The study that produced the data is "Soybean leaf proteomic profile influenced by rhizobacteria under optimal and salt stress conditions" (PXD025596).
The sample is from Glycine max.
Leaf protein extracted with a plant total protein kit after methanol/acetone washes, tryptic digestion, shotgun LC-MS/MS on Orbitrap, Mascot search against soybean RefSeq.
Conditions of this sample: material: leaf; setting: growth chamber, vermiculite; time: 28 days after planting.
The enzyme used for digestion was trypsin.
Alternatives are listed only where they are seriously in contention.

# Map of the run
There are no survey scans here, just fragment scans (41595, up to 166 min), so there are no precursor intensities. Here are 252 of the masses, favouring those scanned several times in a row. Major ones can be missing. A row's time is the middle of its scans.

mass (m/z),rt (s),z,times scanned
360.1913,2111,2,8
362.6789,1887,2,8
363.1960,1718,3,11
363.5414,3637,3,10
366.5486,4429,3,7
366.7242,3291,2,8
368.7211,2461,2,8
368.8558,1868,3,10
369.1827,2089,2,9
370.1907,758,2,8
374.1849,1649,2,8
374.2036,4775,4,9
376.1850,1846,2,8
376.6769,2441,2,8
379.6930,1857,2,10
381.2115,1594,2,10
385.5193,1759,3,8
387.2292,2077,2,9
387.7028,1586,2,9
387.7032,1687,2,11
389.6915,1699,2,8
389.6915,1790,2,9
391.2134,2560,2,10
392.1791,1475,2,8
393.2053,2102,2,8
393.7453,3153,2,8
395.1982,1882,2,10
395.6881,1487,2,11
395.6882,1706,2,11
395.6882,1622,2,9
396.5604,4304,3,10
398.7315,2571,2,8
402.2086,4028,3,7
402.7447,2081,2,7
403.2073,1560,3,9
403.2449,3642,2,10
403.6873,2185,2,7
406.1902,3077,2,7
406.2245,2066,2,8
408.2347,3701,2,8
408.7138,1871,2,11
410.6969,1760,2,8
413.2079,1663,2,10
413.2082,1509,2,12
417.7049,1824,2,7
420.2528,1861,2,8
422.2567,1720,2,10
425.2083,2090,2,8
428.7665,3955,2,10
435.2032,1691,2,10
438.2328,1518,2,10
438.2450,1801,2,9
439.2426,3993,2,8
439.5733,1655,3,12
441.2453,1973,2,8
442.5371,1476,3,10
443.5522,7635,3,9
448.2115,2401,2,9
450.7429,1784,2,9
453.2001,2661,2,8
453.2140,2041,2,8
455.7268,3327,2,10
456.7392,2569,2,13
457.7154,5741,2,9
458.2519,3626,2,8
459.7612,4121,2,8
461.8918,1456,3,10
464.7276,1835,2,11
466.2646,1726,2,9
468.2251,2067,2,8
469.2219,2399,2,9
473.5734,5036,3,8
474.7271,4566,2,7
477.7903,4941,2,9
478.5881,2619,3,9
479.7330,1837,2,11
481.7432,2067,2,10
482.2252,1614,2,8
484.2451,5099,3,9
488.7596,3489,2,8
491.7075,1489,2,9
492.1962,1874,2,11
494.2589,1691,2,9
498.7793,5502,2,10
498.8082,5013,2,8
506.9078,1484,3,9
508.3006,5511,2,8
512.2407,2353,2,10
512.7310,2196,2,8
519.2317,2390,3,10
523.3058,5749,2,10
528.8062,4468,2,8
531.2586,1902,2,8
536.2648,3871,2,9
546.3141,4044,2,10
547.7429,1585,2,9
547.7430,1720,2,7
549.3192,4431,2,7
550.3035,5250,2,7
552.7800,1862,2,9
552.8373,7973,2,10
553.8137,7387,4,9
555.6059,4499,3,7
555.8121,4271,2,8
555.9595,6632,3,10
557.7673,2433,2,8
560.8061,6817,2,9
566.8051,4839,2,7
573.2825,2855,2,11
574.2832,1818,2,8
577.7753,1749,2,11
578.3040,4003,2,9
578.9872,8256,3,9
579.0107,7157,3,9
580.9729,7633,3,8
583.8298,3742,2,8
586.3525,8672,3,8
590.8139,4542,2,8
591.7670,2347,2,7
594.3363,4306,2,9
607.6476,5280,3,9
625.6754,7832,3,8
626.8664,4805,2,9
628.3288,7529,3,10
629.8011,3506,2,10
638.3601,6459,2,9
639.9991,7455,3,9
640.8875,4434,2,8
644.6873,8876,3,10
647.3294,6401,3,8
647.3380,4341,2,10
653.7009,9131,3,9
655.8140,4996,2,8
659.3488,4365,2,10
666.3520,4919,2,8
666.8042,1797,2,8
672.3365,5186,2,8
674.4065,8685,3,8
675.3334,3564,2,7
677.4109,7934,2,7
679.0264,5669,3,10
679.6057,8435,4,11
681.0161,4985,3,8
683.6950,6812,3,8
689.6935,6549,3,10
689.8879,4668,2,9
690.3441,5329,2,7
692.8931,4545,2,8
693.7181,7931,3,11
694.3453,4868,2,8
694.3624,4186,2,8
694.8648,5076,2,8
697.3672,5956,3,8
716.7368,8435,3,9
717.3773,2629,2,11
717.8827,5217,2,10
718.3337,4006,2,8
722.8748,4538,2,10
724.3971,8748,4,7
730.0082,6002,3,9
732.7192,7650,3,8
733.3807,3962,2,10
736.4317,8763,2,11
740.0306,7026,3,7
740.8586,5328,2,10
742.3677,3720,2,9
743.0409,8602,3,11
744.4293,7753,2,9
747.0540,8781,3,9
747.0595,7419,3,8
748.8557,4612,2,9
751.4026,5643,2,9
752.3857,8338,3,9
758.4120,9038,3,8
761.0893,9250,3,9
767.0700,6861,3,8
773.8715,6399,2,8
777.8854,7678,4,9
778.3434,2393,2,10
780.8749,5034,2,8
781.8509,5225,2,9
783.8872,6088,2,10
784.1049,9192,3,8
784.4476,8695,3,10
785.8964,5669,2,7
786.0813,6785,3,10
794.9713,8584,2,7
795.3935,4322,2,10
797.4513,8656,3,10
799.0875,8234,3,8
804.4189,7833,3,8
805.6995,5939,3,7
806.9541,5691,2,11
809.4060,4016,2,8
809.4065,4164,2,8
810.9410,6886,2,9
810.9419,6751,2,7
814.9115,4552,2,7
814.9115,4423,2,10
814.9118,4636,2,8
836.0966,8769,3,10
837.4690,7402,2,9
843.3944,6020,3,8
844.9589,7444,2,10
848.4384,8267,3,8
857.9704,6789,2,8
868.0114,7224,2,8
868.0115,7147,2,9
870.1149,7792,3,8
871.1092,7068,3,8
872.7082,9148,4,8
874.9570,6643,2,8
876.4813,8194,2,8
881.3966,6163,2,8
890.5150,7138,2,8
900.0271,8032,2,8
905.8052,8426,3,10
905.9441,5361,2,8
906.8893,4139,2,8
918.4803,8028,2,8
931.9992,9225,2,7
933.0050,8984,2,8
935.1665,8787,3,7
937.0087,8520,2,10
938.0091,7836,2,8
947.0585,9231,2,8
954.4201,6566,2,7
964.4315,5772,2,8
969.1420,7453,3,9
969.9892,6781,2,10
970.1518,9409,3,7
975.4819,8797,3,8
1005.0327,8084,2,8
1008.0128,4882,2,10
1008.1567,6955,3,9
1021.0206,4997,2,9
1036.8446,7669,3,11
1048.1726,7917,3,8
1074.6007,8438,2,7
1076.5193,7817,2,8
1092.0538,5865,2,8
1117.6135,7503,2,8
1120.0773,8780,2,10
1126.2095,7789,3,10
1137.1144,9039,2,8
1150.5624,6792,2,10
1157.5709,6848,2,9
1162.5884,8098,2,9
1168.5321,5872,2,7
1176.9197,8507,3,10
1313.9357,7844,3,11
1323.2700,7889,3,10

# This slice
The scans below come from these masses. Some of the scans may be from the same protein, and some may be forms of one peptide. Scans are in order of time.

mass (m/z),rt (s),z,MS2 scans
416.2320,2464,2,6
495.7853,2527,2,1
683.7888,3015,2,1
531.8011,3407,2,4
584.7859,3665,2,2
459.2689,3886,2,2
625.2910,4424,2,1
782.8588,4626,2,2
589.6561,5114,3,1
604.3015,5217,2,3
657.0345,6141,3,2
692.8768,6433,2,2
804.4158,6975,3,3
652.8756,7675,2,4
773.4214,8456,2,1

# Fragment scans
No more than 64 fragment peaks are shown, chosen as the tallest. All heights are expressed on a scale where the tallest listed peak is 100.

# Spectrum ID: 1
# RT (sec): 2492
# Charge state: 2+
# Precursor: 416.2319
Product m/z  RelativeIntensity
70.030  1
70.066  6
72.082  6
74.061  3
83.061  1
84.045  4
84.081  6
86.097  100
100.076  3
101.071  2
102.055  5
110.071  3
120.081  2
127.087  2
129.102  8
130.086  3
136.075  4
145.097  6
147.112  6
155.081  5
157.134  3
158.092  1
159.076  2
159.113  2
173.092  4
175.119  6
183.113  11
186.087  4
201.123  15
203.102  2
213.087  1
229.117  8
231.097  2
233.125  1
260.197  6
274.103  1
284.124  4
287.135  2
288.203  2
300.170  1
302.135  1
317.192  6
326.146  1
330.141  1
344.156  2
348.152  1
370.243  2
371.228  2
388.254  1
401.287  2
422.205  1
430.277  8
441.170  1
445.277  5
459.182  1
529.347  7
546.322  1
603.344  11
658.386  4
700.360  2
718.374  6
Fragment assignments: immonium T at 74.06, immonium Q-NH3 at 84.05, immonium K-NH3 at 84.08, immonium L/I at 86.10, immonium Q at 101.07, y1-H2O at 129.10, y1-NH3 at 130.09, y1 at 147.11, GQ-CO internal at 158.09, GT internal at 159.08, GQ internal at 186.09, a2 at 201.12, b2 at 229.12, y2 at 260.20, DGT internal at 274.10, TGQ internal at 287.14, GTGQ internal at 344.16, y3-H2O at 370.24, y3-NH3 at 371.23, y3 at 388.25, y4 at 445.28, y5 at 546.32, y6 at 603.34, y7-H2O at 700.36, y7 at 718.37
Ranking:
  LDGTGQLK, probability 99%
Source protein: Enoyl reductase (ER) domain-containing protein (LOC100790762, I1LNP4)

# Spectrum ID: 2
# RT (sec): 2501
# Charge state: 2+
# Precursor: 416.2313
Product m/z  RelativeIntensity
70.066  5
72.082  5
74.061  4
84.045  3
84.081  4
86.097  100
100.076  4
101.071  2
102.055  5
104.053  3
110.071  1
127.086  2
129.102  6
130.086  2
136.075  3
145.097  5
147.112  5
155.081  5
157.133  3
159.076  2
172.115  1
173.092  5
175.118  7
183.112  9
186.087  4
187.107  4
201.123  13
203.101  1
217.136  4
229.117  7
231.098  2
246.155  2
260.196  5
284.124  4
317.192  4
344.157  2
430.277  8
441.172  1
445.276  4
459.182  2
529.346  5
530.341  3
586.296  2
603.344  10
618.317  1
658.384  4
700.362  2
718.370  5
The same precursor as scan 1 and at about the same time. The peaks in common include scan 1's b2, y1, y2, y4, y6 and y7.
Fragment assignments: immonium T at 74.06, immonium Q-NH3 at 84.05, immonium K-NH3 at 84.08, immonium L/I at 86.10, immonium Q at 101.07, y1-H2O at 129.10, y1-NH3 at 130.09, y1 at 147.11, GT internal at 159.08, GQ internal at 186.09, a2 at 201.12, b2 at 229.12, y2 at 260.20, GTGQ internal at 344.16, y4 at 445.28, y6 at 603.34, y7-H2O at 700.36, y7 at 718.37
Ranking:
  LDGTGQLK, probability 99%
Source protein: Enoyl reductase (ER) domain-containing protein (LOC100790762, I1LNP4)

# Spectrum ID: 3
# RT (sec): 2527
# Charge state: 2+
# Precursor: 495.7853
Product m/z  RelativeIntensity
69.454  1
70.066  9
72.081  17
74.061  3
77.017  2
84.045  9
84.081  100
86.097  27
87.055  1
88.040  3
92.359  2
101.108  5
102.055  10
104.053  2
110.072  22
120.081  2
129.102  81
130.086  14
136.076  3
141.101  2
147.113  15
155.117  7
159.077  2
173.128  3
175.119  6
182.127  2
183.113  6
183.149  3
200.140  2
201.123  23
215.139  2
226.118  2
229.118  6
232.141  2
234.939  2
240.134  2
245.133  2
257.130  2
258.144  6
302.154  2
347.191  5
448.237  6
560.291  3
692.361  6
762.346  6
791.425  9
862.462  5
Fragment assignments: immonium V at 72.08, immonium T at 74.06, immonium E-H2O at 84.05, immonium K-NH3 at 84.08, immonium L/I at 86.10, a1 at 101.11, immonium E at 102.06, immonium M at 104.05, y1-H2O at 129.10, y1-NH3 at 130.09, y1 at 147.11, b2-H2O at 182.13, b2-NH3 at 183.11, b2 at 200.14, y2-H2O at 258.14, AVM internal at 302.15, y3 at 347.19, y4 at 448.24, y6 at 692.36, y7 at 791.43, y8 at 862.46
Ranking:
  KAVMITAEK, probability 99%
Source protein: Alanine--tRNA ligase (LOC100788271, A0A368UK73)

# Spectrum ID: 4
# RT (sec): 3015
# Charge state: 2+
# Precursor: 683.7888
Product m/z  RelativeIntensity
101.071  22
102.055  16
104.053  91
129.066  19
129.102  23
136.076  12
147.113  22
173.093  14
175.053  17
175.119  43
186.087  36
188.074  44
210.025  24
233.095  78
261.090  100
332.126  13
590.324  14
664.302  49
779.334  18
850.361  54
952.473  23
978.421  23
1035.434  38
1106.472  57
Fragment assignments: immonium Q at 101.07, immonium E at 102.06, immonium M at 104.05, AG internal at 129.07, y1 at 175.12, GQ internal at 186.09, a2 at 233.10, b2 at 261.09, b3 at 332.13, y5 at 664.30, y6 at 779.33, y7 at 850.36, y8 at 978.42, y9 at 1035.43, y10 at 1106.47
Ranking:
  MEAGQADSEC[Carbamidomethyl]LR, probability 99%
Source protein: Glucosyltransferase (ugt1, A5I866)

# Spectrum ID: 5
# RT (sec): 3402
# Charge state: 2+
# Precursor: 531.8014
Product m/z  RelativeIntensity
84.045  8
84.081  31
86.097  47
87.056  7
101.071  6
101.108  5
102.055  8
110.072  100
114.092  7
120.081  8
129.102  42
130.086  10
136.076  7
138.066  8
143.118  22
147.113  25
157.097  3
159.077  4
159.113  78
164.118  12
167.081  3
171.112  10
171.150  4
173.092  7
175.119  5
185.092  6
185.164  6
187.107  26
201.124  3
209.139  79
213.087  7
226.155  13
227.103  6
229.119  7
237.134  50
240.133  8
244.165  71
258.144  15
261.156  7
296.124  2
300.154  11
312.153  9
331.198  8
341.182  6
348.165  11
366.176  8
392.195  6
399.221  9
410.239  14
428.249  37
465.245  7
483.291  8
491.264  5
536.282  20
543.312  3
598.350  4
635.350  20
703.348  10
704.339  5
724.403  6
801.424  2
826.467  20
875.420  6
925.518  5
Fragment assignments: immonium E-H2O at 84.05, immonium K-NH3 at 84.08, immonium K at 101.11, immonium E at 102.06, immonium H at 110.07, y1-H2O at 129.10, y1-NH3 at 130.09, VA-CO internal at 143.12, y1 at 147.11, PS-CO internal at 157.10, PS-H2O internal at 167.08, VA internal at 171.11, PS internal at 185.09, VE-CO internal at 201.12, a2 at 209.14, y2-H2O at 226.16, VE internal at 229.12, b2 at 237.13, y2 at 244.17, EVA internal at 300.15, y3 at 331.20, b3-H2O at 348.17, b3 at 366.18, VEVA internal at 399.22, y4-H2O at 410.24, y4 at 428.25, b4 at 465.25, b5 at 536.28, y6 at 598.35, b6 at 635.35, b8-H2O at 801.42, y8 at 826.47
Ranking:
  HVEVAVPSPK, probability 99%
Source protein: Enoyl reductase (ER) domain-containing protein (LOC100790762, I1LNP4)

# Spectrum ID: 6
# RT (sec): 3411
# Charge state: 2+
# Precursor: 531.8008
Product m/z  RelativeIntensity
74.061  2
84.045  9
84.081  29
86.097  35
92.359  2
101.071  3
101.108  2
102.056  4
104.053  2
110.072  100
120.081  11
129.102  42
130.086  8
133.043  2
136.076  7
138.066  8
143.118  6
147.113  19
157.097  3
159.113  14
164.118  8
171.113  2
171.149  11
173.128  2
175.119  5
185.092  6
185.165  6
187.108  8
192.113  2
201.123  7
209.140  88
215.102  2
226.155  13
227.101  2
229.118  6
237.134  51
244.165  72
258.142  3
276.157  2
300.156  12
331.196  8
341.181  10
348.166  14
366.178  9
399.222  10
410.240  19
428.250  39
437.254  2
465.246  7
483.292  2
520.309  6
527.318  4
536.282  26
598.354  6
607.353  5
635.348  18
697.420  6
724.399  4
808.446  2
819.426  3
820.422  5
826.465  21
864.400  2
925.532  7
The same precursor as scan 5 and at about the same time. The peaks in common include scan 5's b5, b6, y1, y2, y3, y4, y6 and y8.
Fragment assignments: immonium E-H2O at 84.05, immonium K-NH3 at 84.08, immonium K at 101.11, immonium E at 102.06, immonium H at 110.07, y1-H2O at 129.10, y1-NH3 at 130.09, VA-CO internal at 143.12, y1 at 147.11, PS-CO internal at 157.10, VA internal at 171.11, PS internal at 185.09, VE-CO internal at 201.12, a2 at 209.14, y2-H2O at 226.16, VE internal at 229.12, b2 at 237.13, y2 at 244.17, EVA internal at 300.16, y3 at 331.20, b3-H2O at 348.17, b3 at 366.18, VEVA internal at 399.22, y4-H2O at 410.24, y4 at 428.25, b4 at 465.25, y5 at 527.32, b5 at 536.28, y6 at 598.35, a6 at 607.35, b6 at 635.35, y7 at 697.42, y8 at 826.47, y9 at 925.53
Ranking:
  HVEVAVPSPK, probability 99%
Source protein: Enoyl reductase (ER) domain-containing protein (LOC100790762, I1LNP4)

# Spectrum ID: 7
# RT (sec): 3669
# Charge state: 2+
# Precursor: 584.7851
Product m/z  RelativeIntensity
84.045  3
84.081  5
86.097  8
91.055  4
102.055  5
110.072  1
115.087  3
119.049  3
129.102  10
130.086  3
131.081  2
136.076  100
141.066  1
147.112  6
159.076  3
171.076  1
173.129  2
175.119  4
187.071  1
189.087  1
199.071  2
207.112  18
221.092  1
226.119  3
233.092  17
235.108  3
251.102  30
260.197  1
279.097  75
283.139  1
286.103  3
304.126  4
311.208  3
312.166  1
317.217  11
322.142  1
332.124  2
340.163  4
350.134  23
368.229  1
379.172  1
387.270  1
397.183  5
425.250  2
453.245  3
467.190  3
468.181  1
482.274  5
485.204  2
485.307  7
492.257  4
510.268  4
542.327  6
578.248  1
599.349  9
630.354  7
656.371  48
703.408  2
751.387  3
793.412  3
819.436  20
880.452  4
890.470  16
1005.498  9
Fragment assignments: immonium K-NH3 at 84.08, immonium L/I at 86.10, y1-H2O at 129.10, y1-NH3 at 130.09, immonium Y at 136.08, y1 at 147.11, DA-CO internal at 159.08, DA internal at 187.07, AY-CO internal at 207.11, YG internal at 221.09, GPA internal at 226.12, AY internal at 235.11, a2 at 251.10, y2 at 260.20, b2 at 279.10, GGPA internal at 283.14, y3 at 317.22, a3 at 322.14, b3-H2O at 332.12, b3 at 350.13, y5 at 485.31, y6 at 542.33, y7 at 599.35, y8 at 656.37, y9 at 819.44, y10 at 890.47, y11 at 1005.50
Ranking:
  YDAYGGGPAGLK, probability 99%
Source protein: Enoyl reductase (ER) domain-containing protein (LOC100790762, I1LNP4)

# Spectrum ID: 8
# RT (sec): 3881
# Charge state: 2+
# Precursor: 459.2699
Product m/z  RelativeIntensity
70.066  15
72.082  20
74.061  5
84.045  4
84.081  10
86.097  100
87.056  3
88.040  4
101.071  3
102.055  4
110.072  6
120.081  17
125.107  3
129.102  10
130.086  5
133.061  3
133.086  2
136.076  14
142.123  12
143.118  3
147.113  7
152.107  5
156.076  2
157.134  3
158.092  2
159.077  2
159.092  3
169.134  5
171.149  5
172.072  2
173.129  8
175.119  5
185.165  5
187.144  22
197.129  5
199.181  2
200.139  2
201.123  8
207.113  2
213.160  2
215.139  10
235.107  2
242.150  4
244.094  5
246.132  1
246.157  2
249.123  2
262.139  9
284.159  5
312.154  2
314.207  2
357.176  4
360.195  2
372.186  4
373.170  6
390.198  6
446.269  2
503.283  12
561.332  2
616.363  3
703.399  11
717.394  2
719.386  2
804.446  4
Fragment assignments: immonium T at 74.06, immonium Q-NH3 at 84.05, immonium K-NH3 at 84.08, immonium L/I at 86.10, immonium D at 88.04, immonium Q at 101.07, y1-H2O at 129.10, y1-NH3 at 130.09, y1 at 147.11, SI-CO internal at 173.13, a2 at 187.14, b2-H2O at 197.13, SI internal at 201.12, b2 at 215.14, LQ internal at 242.15, QD internal at 244.09, y2 at 262.14, b3-H2O at 284.16, SIL internal at 314.21, LQD internal at 357.18, y3-H2O at 372.19, y3-NH3 at 373.17, y3 at 390.20, y4 at 503.28, y5 at 616.36, y6 at 703.40, y7 at 804.45
Ranking:
  LTSILQDK, probability 99%
Source protein: Alanine--tRNA ligase (LOC100788271, A0A368UK73)

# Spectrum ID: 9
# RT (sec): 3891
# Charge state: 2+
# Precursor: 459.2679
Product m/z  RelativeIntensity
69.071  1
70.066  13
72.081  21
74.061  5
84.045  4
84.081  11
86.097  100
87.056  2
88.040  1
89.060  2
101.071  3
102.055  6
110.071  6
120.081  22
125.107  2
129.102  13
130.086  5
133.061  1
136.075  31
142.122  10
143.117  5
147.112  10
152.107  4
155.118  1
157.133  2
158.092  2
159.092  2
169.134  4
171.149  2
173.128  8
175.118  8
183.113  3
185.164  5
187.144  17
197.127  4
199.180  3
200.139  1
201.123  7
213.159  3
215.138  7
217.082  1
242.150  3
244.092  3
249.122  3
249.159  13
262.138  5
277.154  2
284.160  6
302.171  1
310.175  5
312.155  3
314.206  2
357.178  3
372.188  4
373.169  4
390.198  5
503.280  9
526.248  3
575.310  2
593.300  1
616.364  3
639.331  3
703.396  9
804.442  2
Same precursor as scan 8 and at about the same time. Shared peaks include that scan's b2, y1, y2, y3, y4, y5, y6 and y7.
Fragment assignments: immonium T at 74.06, immonium Q-NH3 at 84.05, immonium K-NH3 at 84.08, immonium L/I at 86.10, immonium D at 88.04, immonium Q at 101.07, y1-H2O at 129.10, y1-NH3 at 130.09, y1 at 147.11, SI-CO internal at 173.13, SI-H2O internal at 183.11, a2 at 187.14, b2-H2O at 197.13, SI internal at 201.12, b2 at 215.14, LQ internal at 242.15, QD internal at 244.09, y2 at 262.14, b3-H2O at 284.16, b3 at 302.17, SIL internal at 314.21, LQD internal at 357.18, y3-H2O at 372.19, y3-NH3 at 373.17, y3 at 390.20, y4 at 503.28, y5 at 616.36, y6 at 703.40, y7 at 804.44
Ranking:
  LTSILQDK, probability 99%
Source protein: Alanine--tRNA ligase (LOC100788271, A0A368UK73)

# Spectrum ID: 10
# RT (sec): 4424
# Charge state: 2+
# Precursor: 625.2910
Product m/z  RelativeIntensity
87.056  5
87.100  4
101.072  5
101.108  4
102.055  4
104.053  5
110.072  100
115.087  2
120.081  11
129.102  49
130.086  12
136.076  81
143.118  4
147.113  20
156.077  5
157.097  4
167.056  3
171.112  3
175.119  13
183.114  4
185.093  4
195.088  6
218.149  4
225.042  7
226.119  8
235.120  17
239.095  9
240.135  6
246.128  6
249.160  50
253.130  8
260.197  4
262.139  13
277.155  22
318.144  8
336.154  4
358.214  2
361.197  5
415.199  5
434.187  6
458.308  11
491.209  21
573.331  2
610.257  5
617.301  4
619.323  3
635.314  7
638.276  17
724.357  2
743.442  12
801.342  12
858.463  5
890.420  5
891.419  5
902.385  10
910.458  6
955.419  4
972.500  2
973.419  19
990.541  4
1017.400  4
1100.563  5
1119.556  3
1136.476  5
Fragment assignments: immonium K at 101.11, immonium F at 120.08, y1-H2O at 129.10, y1-NH3 at 130.09, immonium Y at 136.08, y1 at 147.11, a2 at 249.16, y2 at 262.14, b2 at 277.16, YAT-H2O internal at 318.14, YAT internal at 336.15, y4 at 434.19, y5 at 491.21, y6 at 638.28, y7 at 801.34, y8 at 902.39, y9-H2O at 955.42, y9 at 973.42, y10 at 1136.48
Ranking:
  IYATYFGGDDK, probability 99%
Source protein: Alanine--tRNA ligase (LOC100788271, A0A368UK73)

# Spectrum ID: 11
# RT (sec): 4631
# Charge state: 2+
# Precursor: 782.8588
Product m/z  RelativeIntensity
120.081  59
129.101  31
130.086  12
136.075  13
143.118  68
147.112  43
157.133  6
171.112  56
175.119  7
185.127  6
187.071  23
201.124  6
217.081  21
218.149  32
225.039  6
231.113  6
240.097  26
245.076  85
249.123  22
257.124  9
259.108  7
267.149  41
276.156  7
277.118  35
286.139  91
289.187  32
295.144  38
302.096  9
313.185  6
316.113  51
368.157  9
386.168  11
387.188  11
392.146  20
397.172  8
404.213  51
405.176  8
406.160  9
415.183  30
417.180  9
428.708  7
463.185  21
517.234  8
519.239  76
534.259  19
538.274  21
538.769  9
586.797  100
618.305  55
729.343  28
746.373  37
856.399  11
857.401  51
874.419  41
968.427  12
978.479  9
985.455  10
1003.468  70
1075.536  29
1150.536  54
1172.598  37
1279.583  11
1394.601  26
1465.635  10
Fragment assignments: immonium F at 120.08, y1-H2O at 129.10, y1-NH3 at 130.09, a2 at 143.12, y1 at 147.11, b2 at 171.11, AD internal at 187.07, y2-NH3 at 201.12, DE-CO internal at 217.08, y2 at 218.15, DE internal at 245.08, EF-CO internal at 249.12, QQ internal at 257.12, EF-H2O internal at 259.11, EF internal at 277.12, b3 at 286.14, y3 at 289.19, DDA internal at 302.10, ADE internal at 316.11, EQQ-H2O internal at 368.16, EQQ internal at 386.17, y4-NH3 at 387.19, DEF internal at 392.15, b4-H2O at 397.17, y4 at 404.21, FEQ internal at 405.18, EFE internal at 406.16, b4 at 415.18, y8-H2O++ at 428.71, y5 at 519.24, y6 at 618.31, y7-NH3 at 729.34, y7 at 746.37, y8-NH3 at 857.40, y8 at 874.42, y9-H2O at 985.46, y9 at 1003.47, y10 at 1150.54, y11 at 1279.58, y12 at 1394.60, y13 at 1465.64
Ranking:
  VADEFEQQVDDAAK, probability 99%
Source protein: Alanine--tRNA ligase (LOC100788271, A0A368UK73)

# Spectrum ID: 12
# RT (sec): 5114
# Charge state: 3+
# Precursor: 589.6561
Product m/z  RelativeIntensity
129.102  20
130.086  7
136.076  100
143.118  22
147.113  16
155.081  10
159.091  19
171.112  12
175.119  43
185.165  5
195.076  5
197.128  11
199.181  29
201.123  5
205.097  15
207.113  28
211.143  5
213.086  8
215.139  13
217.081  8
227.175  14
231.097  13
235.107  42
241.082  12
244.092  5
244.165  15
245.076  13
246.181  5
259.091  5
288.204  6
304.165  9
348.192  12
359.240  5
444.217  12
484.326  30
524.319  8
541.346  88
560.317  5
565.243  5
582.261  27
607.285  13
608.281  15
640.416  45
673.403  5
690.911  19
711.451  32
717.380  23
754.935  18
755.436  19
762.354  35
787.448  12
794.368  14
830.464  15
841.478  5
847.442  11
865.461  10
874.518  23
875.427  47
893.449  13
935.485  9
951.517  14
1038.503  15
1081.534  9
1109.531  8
Fragment assignments: immonium Y at 136.08, AV-CO internal at 143.12, GP internal at 155.08, AV internal at 171.11, y1 at 175.12, PV internal at 197.13, YA-CO internal at 207.11, PL internal at 211.14, a2 at 231.10, YA internal at 235.11, b2-H2O at 241.08, b2 at 259.09, y4 at 484.33, y5-NH3 at 524.32, y5 at 541.35, b5-H2O at 582.26, y6 at 640.42, y13++ at 690.91, y7 at 711.45, y14++ at 754.94, y14++ iso1 at 755.44, b7 at 794.37, y8 at 874.52, b8-H2O at 875.43, b8 at 893.45, b9-H2O at 1038.50, b10-H2O at 1109.53
Ranking:
  EEQGRPPVYAVGPLVR, probability 99%
Source protein: Glucosyltransferase (ugt1, A5I866)

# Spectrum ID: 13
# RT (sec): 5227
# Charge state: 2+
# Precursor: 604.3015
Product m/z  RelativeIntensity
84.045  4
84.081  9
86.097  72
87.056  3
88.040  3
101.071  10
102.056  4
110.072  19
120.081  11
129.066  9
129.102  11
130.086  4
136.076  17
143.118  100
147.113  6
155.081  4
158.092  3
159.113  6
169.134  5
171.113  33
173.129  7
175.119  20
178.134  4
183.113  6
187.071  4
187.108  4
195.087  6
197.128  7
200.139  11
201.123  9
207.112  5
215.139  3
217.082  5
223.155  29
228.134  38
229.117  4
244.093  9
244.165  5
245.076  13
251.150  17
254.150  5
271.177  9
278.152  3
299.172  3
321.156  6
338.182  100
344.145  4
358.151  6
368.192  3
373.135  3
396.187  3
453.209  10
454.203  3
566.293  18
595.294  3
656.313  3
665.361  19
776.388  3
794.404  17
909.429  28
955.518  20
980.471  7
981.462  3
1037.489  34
Fragment assignments: immonium E-H2O at 84.05, immonium L/I at 86.10, immonium D at 88.04, GA-CO internal at 101.07, immonium E at 102.06, GA internal at 129.07, immonium Y at 136.08, a2 at 143.12, y1-NH3 at 158.09, b2 at 171.11, y1 at 175.12, AD internal at 187.07, a3 at 200.14, EV-CO internal at 201.12, DE-CO internal at 217.08, b3 at 228.13, EV internal at 229.12, GAD internal at 244.09, DE internal at 245.08, a4 at 271.18, b4 at 299.17, y2-NH3 at 321.16, y2 at 338.18, DEV internal at 344.15, GADE internal at 373.14, b5-H2O at 396.19, y3 at 453.21, y4 at 566.29, parent-H2O++ at 595.29, y5 at 665.36, y6-H2O at 776.39, y6 at 794.40, y7 at 909.43, y8 at 980.47, y9 at 1037.49
Ranking:
  GLGADEVLDYR, probability 99%
Source protein: Enoyl reductase (ER) domain-containing protein (LOC100790762, I1LNP4)

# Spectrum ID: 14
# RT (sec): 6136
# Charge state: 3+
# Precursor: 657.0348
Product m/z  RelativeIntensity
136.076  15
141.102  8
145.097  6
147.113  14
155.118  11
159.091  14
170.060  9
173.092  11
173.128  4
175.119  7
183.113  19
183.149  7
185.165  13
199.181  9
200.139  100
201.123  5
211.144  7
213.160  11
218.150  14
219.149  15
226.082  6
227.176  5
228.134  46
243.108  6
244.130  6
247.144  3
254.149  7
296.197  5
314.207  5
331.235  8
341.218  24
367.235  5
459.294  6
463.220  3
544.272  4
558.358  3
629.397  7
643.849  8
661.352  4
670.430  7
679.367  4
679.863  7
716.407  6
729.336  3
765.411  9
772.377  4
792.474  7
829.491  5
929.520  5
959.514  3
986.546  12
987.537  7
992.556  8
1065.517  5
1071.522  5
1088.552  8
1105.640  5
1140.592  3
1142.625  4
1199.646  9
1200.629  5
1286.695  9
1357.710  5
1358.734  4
Fragment assignments: immonium Y at 136.08, TA-CO internal at 145.10, y1 at 147.11, TA internal at 173.09, LV-CO internal at 185.17, IL-CO internal at 199.18, a2 at 200.14, y2-NH3 at 201.12, LV internal at 213.16, y2 at 218.15, IL internal at 227.18, b2 at 228.13, TAA internal at 244.13, y3-NH3 at 314.21, y3 at 331.24, b3 at 341.22, y4 at 459.29, y5 at 558.36, y6 at 629.40, y13++ at 643.85, y14++ at 679.37, y14++ iso1 at 679.86, y16++ at 765.41, y7 at 792.47, y8 at 929.52, y9 at 986.55, y11 at 1142.63, y12 at 1199.65, y13 at 1286.70, y14 at 1357.71
Ranking:
  NILVTAASGGVGHYAVQLAK, probability 99%
Source protein: Enoyl reductase (ER) domain-containing protein (LOC100790762, I1LNP4)

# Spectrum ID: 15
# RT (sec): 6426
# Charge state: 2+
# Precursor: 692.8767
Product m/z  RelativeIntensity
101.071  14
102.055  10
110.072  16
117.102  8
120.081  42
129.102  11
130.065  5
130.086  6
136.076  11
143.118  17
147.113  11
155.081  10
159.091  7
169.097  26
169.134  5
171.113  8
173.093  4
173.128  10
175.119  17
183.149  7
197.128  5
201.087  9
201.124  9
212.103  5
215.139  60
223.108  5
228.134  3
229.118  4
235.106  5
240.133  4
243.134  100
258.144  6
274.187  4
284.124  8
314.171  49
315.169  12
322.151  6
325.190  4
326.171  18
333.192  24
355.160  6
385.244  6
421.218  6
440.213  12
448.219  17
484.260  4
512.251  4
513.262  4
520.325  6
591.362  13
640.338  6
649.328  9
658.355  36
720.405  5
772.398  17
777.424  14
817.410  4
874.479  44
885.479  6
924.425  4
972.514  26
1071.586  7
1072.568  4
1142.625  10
Fragment assignments: immonium E at 102.06, y1-H2O at 129.10, y1-NH3 at 130.09, AV-CO internal at 143.12, y1 at 147.11, immonium W at 159.09, AV internal at 171.11, EA-CO internal at 173.09, SI-CO internal at 173.13, EA internal at 201.09, SI internal at 201.12, NP internal at 212.10, a2 at 215.14, IN internal at 228.13, ID internal at 229.12, AVS-H2O internal at 240.13, b2 at 243.13, AVS internal at 258.14, b3 at 314.17, SIN internal at 315.17, PID internal at 326.17, y2 at 333.19, NPID internal at 440.21, y3 at 448.22, PIDW internal at 512.25, y5-H2O at 640.34, y5 at 658.36, y6 at 772.40, y7 at 885.48, y8 at 972.51, y9 at 1071.59, y10 at 1142.63
Ranking:
  LEAVSINPIDWK, probability 99%
Source protein: Enoyl reductase (ER) domain-containing protein (LOC100790762, I1LNP4)

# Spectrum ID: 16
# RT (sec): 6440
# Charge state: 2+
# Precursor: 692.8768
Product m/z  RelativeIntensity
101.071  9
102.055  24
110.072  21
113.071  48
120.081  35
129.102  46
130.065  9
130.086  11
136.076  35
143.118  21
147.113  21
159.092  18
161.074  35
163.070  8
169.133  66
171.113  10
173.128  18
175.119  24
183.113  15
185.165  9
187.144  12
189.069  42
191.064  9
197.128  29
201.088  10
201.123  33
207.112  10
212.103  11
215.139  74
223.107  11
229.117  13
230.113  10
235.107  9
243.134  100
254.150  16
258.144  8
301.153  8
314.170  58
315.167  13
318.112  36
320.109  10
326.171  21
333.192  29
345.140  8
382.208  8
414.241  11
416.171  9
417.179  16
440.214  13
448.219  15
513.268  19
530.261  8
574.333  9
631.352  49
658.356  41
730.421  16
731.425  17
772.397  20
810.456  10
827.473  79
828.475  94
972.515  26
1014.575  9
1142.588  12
The same precursor as scan 15 and at about the same time. Recurring here: scan 15's b2, b3, y1, y2, y3, y5, y6 and y8.
Fragment assignments: immonium E at 102.06, y1-H2O at 129.10, y1-NH3 at 130.09, y1 at 147.11, immonium W at 159.09, a2 at 215.14, b2 at 243.13, AVS internal at 258.14, b3 at 314.17, SIN internal at 315.17, PID internal at 326.17, y2 at 333.19, NPID internal at 440.21, y3 at 448.22, y5 at 658.36, y6 at 772.40, y8 at 972.52
Ranking:
  LEAVSINPIDWK, probability 99%
Source protein: Enoyl reductase (ER) domain-containing protein (LOC100790762, I1LNP4)

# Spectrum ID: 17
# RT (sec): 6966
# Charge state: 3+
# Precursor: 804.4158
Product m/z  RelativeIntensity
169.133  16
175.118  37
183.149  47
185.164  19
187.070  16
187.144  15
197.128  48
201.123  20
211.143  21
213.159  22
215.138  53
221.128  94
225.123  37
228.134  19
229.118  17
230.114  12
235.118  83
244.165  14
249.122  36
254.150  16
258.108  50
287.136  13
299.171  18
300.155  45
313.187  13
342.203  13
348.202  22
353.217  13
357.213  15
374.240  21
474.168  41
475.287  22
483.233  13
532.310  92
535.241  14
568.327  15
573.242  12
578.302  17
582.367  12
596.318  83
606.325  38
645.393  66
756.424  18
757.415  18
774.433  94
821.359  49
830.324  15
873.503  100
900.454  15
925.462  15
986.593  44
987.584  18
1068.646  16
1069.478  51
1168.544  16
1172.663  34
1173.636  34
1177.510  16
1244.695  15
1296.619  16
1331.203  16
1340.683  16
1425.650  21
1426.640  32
Fragment assignments: IP-CO internal at 183.15, IV-CO internal at 185.16, GE internal at 187.07, VE-CO internal at 201.12, IP internal at 211.14, IV internal at 213.16, a2 at 221.13, QV internal at 228.13, VE internal at 229.12, TQ internal at 230.11, PH internal at 235.12, b2 at 249.12, AGE internal at 258.11, GTQ internal at 287.14, GEI internal at 300.16, EIV internal at 342.20, PHI internal at 348.20, y3-NH3 at 357.21, y3 at 374.24, PC[Carbamidomethyl]TD internal at 474.17, y4 at 475.29, b4 at 483.23, y5 at 532.31, b9++ at 535.24, a5 at 568.33, b5-H2O at 578.30, b5 at 596.32, y6 at 645.39, y7-H2O at 756.42, y7-NH3 at 757.42, y7 at 774.43, y8 at 873.50, y9 at 986.59, b9 at 1069.48, b10 at 1168.54, y11 at 1172.66, b12 at 1296.62, b13 at 1425.65
Ranking:
  TFPHIPC[Carbamidomethyl]TDVAGEIVEIGTQVK, probability 99%
Source protein: Enoyl reductase (ER) domain-containing protein (LOC100790762, I1LNP4)

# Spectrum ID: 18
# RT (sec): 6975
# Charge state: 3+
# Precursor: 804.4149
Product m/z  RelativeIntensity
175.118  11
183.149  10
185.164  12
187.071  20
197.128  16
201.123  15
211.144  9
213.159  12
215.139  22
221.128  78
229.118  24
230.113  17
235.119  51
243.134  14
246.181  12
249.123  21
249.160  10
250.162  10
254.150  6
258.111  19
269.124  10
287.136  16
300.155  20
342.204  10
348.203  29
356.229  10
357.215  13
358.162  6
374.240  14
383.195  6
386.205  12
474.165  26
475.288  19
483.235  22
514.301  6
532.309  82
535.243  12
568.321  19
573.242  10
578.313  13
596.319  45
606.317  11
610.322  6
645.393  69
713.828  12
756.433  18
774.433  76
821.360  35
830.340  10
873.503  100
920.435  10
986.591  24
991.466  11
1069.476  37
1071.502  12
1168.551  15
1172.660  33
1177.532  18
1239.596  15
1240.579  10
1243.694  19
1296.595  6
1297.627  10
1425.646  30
The same precursor as scan 17 and at about the same time. Recurring here: that scan's y3, y4, y5, y6, y7, y8, y9 and y11.
Fragment assignments: IP-CO internal at 183.15, IV-CO internal at 185.16, GE internal at 187.07, VE-CO internal at 201.12, IP internal at 211.14, IV internal at 213.16, EI-CO internal at 215.14, a2 at 221.13, VE internal at 229.12, TQ internal at 230.11, PH internal at 235.12, EI internal at 243.13, y2 at 246.18, b2 at 249.12, AGE internal at 258.11, GTQ-H2O internal at 269.12, GTQ internal at 287.14, GEI internal at 300.16, EIV internal at 342.20, PHI internal at 348.20, y3-H2O at 356.23, y3-NH3 at 357.22, y3 at 374.24, GTQV internal at 386.21, PC[Carbamidomethyl]TD internal at 474.17, y4 at 475.29, b4 at 483.24, y5-H2O at 514.30, y5 at 532.31, b9++ at 535.24, a5 at 568.32, b5-H2O at 578.31, b5 at 596.32, y6 at 645.39, y7 at 774.43, y8 at 873.50, y9 at 986.59, b9 at 1069.48, b10 at 1168.55, y11 at 1172.66, y12 at 1243.69, b12 at 1296.60, b13 at 1425.65
Ranking:
  TFPHIPC[Carbamidomethyl]TDVAGEIVEIGTQVK, probability 99%
Source protein: Enoyl reductase (ER) domain-containing protein (LOC100790762, I1LNP4)

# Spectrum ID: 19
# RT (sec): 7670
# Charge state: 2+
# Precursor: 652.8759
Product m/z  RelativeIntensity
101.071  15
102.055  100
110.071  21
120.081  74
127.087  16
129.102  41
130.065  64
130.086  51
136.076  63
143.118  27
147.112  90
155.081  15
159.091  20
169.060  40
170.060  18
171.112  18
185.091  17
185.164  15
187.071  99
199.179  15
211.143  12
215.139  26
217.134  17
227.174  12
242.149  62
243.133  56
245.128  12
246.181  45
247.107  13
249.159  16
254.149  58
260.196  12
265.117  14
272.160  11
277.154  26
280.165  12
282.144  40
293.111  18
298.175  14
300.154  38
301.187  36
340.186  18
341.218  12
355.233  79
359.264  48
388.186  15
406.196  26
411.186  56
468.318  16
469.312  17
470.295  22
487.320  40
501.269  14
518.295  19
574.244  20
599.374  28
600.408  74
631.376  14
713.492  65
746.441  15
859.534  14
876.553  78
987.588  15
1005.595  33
Fragment assignments: immonium Q at 101.07, a1 at 102.06, y1-H2O at 129.10, y1-NH3 at 130.09, immonium Y at 136.08, GL-CO internal at 143.12, y1 at 147.11, b2-H2O at 169.06, GL internal at 171.11, b2 at 187.07, LL-CO internal at 199.18, LE-CO internal at 215.14, LL internal at 227.17, LQ internal at 242.15, LE internal at 243.13, y2 at 246.18, YL-CO internal at 249.16, EY-CO internal at 265.12, a3 at 272.16, YL internal at 277.15, b3-H2O at 282.14, EY internal at 293.11, b3 at 300.15, QLV internal at 341.22, LLQ internal at 355.23, y3 at 359.26, LEY-H2O internal at 388.19, LEY internal at 406.20, b4-H2O at 411.19, LLQL internal at 468.32, y4-H2O at 469.31, y4-NH3 at 470.30, y4 at 487.32, YLLQ internal at 518.30, b5-H2O at 574.24, y5 at 600.41, y6 at 713.49, y7-NH3 at 859.53, y7 at 876.55, y8-H2O at 987.59, y8 at 1005.60
Ranking:
  EGLEYLLQLVK, probability 99%
Source protein: Enoyl reductase (ER) domain-containing protein (LOC100790762, I1LNP4)

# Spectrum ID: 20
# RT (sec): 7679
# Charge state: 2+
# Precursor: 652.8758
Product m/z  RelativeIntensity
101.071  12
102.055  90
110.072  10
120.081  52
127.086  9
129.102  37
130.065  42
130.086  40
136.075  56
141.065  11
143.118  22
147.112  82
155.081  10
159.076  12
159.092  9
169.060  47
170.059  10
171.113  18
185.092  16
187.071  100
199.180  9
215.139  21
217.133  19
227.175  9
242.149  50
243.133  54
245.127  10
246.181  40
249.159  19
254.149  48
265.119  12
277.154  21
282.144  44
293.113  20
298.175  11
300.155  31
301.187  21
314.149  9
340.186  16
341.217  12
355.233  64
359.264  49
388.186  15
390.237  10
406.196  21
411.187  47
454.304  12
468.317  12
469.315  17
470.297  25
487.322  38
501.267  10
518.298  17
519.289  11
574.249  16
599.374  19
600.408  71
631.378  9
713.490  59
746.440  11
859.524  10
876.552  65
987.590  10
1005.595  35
Same precursor as scan 19 and at about the same time. Recurring here: scan 19's y1, y2, y3, y4, y5, y6, y7 and y8.
Fragment assignments: immonium Q at 101.07, a1 at 102.06, y1-H2O at 129.10, y1-NH3 at 130.09, immonium Y at 136.08, GL-CO internal at 143.12, y1 at 147.11, a2 at 159.08, b2-H2O at 169.06, GL internal at 171.11, b2 at 187.07, LL-CO internal at 199.18, LE-CO internal at 215.14, LL internal at 227.18, LQ internal at 242.15, LE internal at 243.13, y2 at 246.18, YL-CO internal at 249.16, EY-CO internal at 265.12, YL internal at 277.15, b3-H2O at 282.14, EY internal at 293.11, b3 at 300.16, QLV internal at 341.22, LLQ internal at 355.23, y3 at 359.26, LEY-H2O internal at 388.19, YLL internal at 390.24, LEY internal at 406.20, b4-H2O at 411.19, LQLV internal at 454.30, LLQL internal at 468.32, y4-H2O at 469.32, y4-NH3 at 470.30, y4 at 487.32, YLLQ internal at 518.30, b5-H2O at 574.25, y5 at 600.41, y6 at 713.49, y7-NH3 at 859.52, y7 at 876.55, y8-H2O at 987.59, y8 at 1005.60
Ranking:
  EGLEYLLQLVK, probability 99%
Source protein: Enoyl reductase (ER) domain-containing protein (LOC100790762, I1LNP4)

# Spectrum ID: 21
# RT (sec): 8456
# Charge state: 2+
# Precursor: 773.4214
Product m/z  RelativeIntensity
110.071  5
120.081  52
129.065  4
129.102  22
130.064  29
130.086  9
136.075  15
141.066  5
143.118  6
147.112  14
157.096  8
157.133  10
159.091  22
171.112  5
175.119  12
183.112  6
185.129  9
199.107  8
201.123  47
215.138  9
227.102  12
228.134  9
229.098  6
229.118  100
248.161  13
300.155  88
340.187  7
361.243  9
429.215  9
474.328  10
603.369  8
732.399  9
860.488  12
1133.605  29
Fragment assignments: y1-H2O at 129.10, y1-NH3 at 130.09, y1 at 147.11, AI-CO internal at 157.13, immonium W at 159.09, AI internal at 185.13, a2 at 201.12, LT internal at 215.14, b2 at 229.12, y2 at 248.16, b3 at 300.16, y3 at 361.24, WEL internal at 429.22, y4 at 474.33, y5 at 603.37, y7 at 860.49, y9 at 1133.61
Ranking:
  VEAISWAWELLTK, probability 99%
Source protein: Alanine--tRNA ligase (LOC100788271, A0A368UK73)

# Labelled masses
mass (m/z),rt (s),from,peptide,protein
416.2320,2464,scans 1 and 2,LDGTGQLK,Enoyl reductase (ER) domain-containing protein (I1LNP4)
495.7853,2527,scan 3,KAVMITAEK,Alanine--tRNA ligase (A0A368UK73)
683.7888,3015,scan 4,MEAGQADSEC[Carbamidomethyl]LR,ugt1
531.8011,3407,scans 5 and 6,HVEVAVPSPK,Enoyl reductase (ER) domain-containing protein (I1LNP4)
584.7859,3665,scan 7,YDAYGGGPAGLK,Enoyl reductase (ER) domain-containing protein (I1LNP4)
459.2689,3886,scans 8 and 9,LTSILQDK,Alanine--tRNA ligase (A0A368UK73)
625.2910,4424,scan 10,IYATYFGGDDK,Alanine--tRNA ligase (A0A368UK73)
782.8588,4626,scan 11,VADEFEQQVDDAAK,Alanine--tRNA ligase (A0A368UK73)
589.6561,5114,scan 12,EEQGRPPVYAVGPLVR,ugt1
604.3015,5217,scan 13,GLGADEVLDYR,Enoyl reductase (ER) domain-containing protein (I1LNP4)
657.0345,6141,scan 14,NILVTAASGGVGHYAVQLAK,Enoyl reductase (ER) domain-containing protein (I1LNP4)
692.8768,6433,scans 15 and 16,LEAVSINPIDWK,Enoyl reductase (ER) domain-containing protein (I1LNP4)
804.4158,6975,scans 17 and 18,TFPHIPC[Carbamidomethyl]TDVAGEIVEIGTQVK,Enoyl reductase (ER) domain-containing protein (I1LNP4)
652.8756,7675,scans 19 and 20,EGLEYLLQLVK,Enoyl reductase (ER) domain-containing protein (I1LNP4)
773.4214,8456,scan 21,VEAISWAWELLTK,Alanine--tRNA ligase (A0A368UK73)

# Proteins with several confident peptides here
- Scans 1, 2, 5, 6, 7, 13, 14, 15, 16, 17, 18, 19 and 20: 8 peptides of Enoyl reductase (ER) domain-containing protein (LOC100790762, I1LNP4). These scans cover residues 9-30, 38-49, 63-84, 149-176, 196-206 and 281-291 of its 328 residues.
- Scans 3, 8, 9, 10, 11 and 21: 5 peptides of Alanine--tRNA ligase (LOC100788271, A0A368UK73). These scans cover residues 167-179, 188-198, 301-308, 805-818 and 873-881 of its 999 residues.
- Scans 4 and 12: 2 peptides of Glucosyltransferase (ugt1, A5I866). These scans cover residues 236-263 of its 476 residues.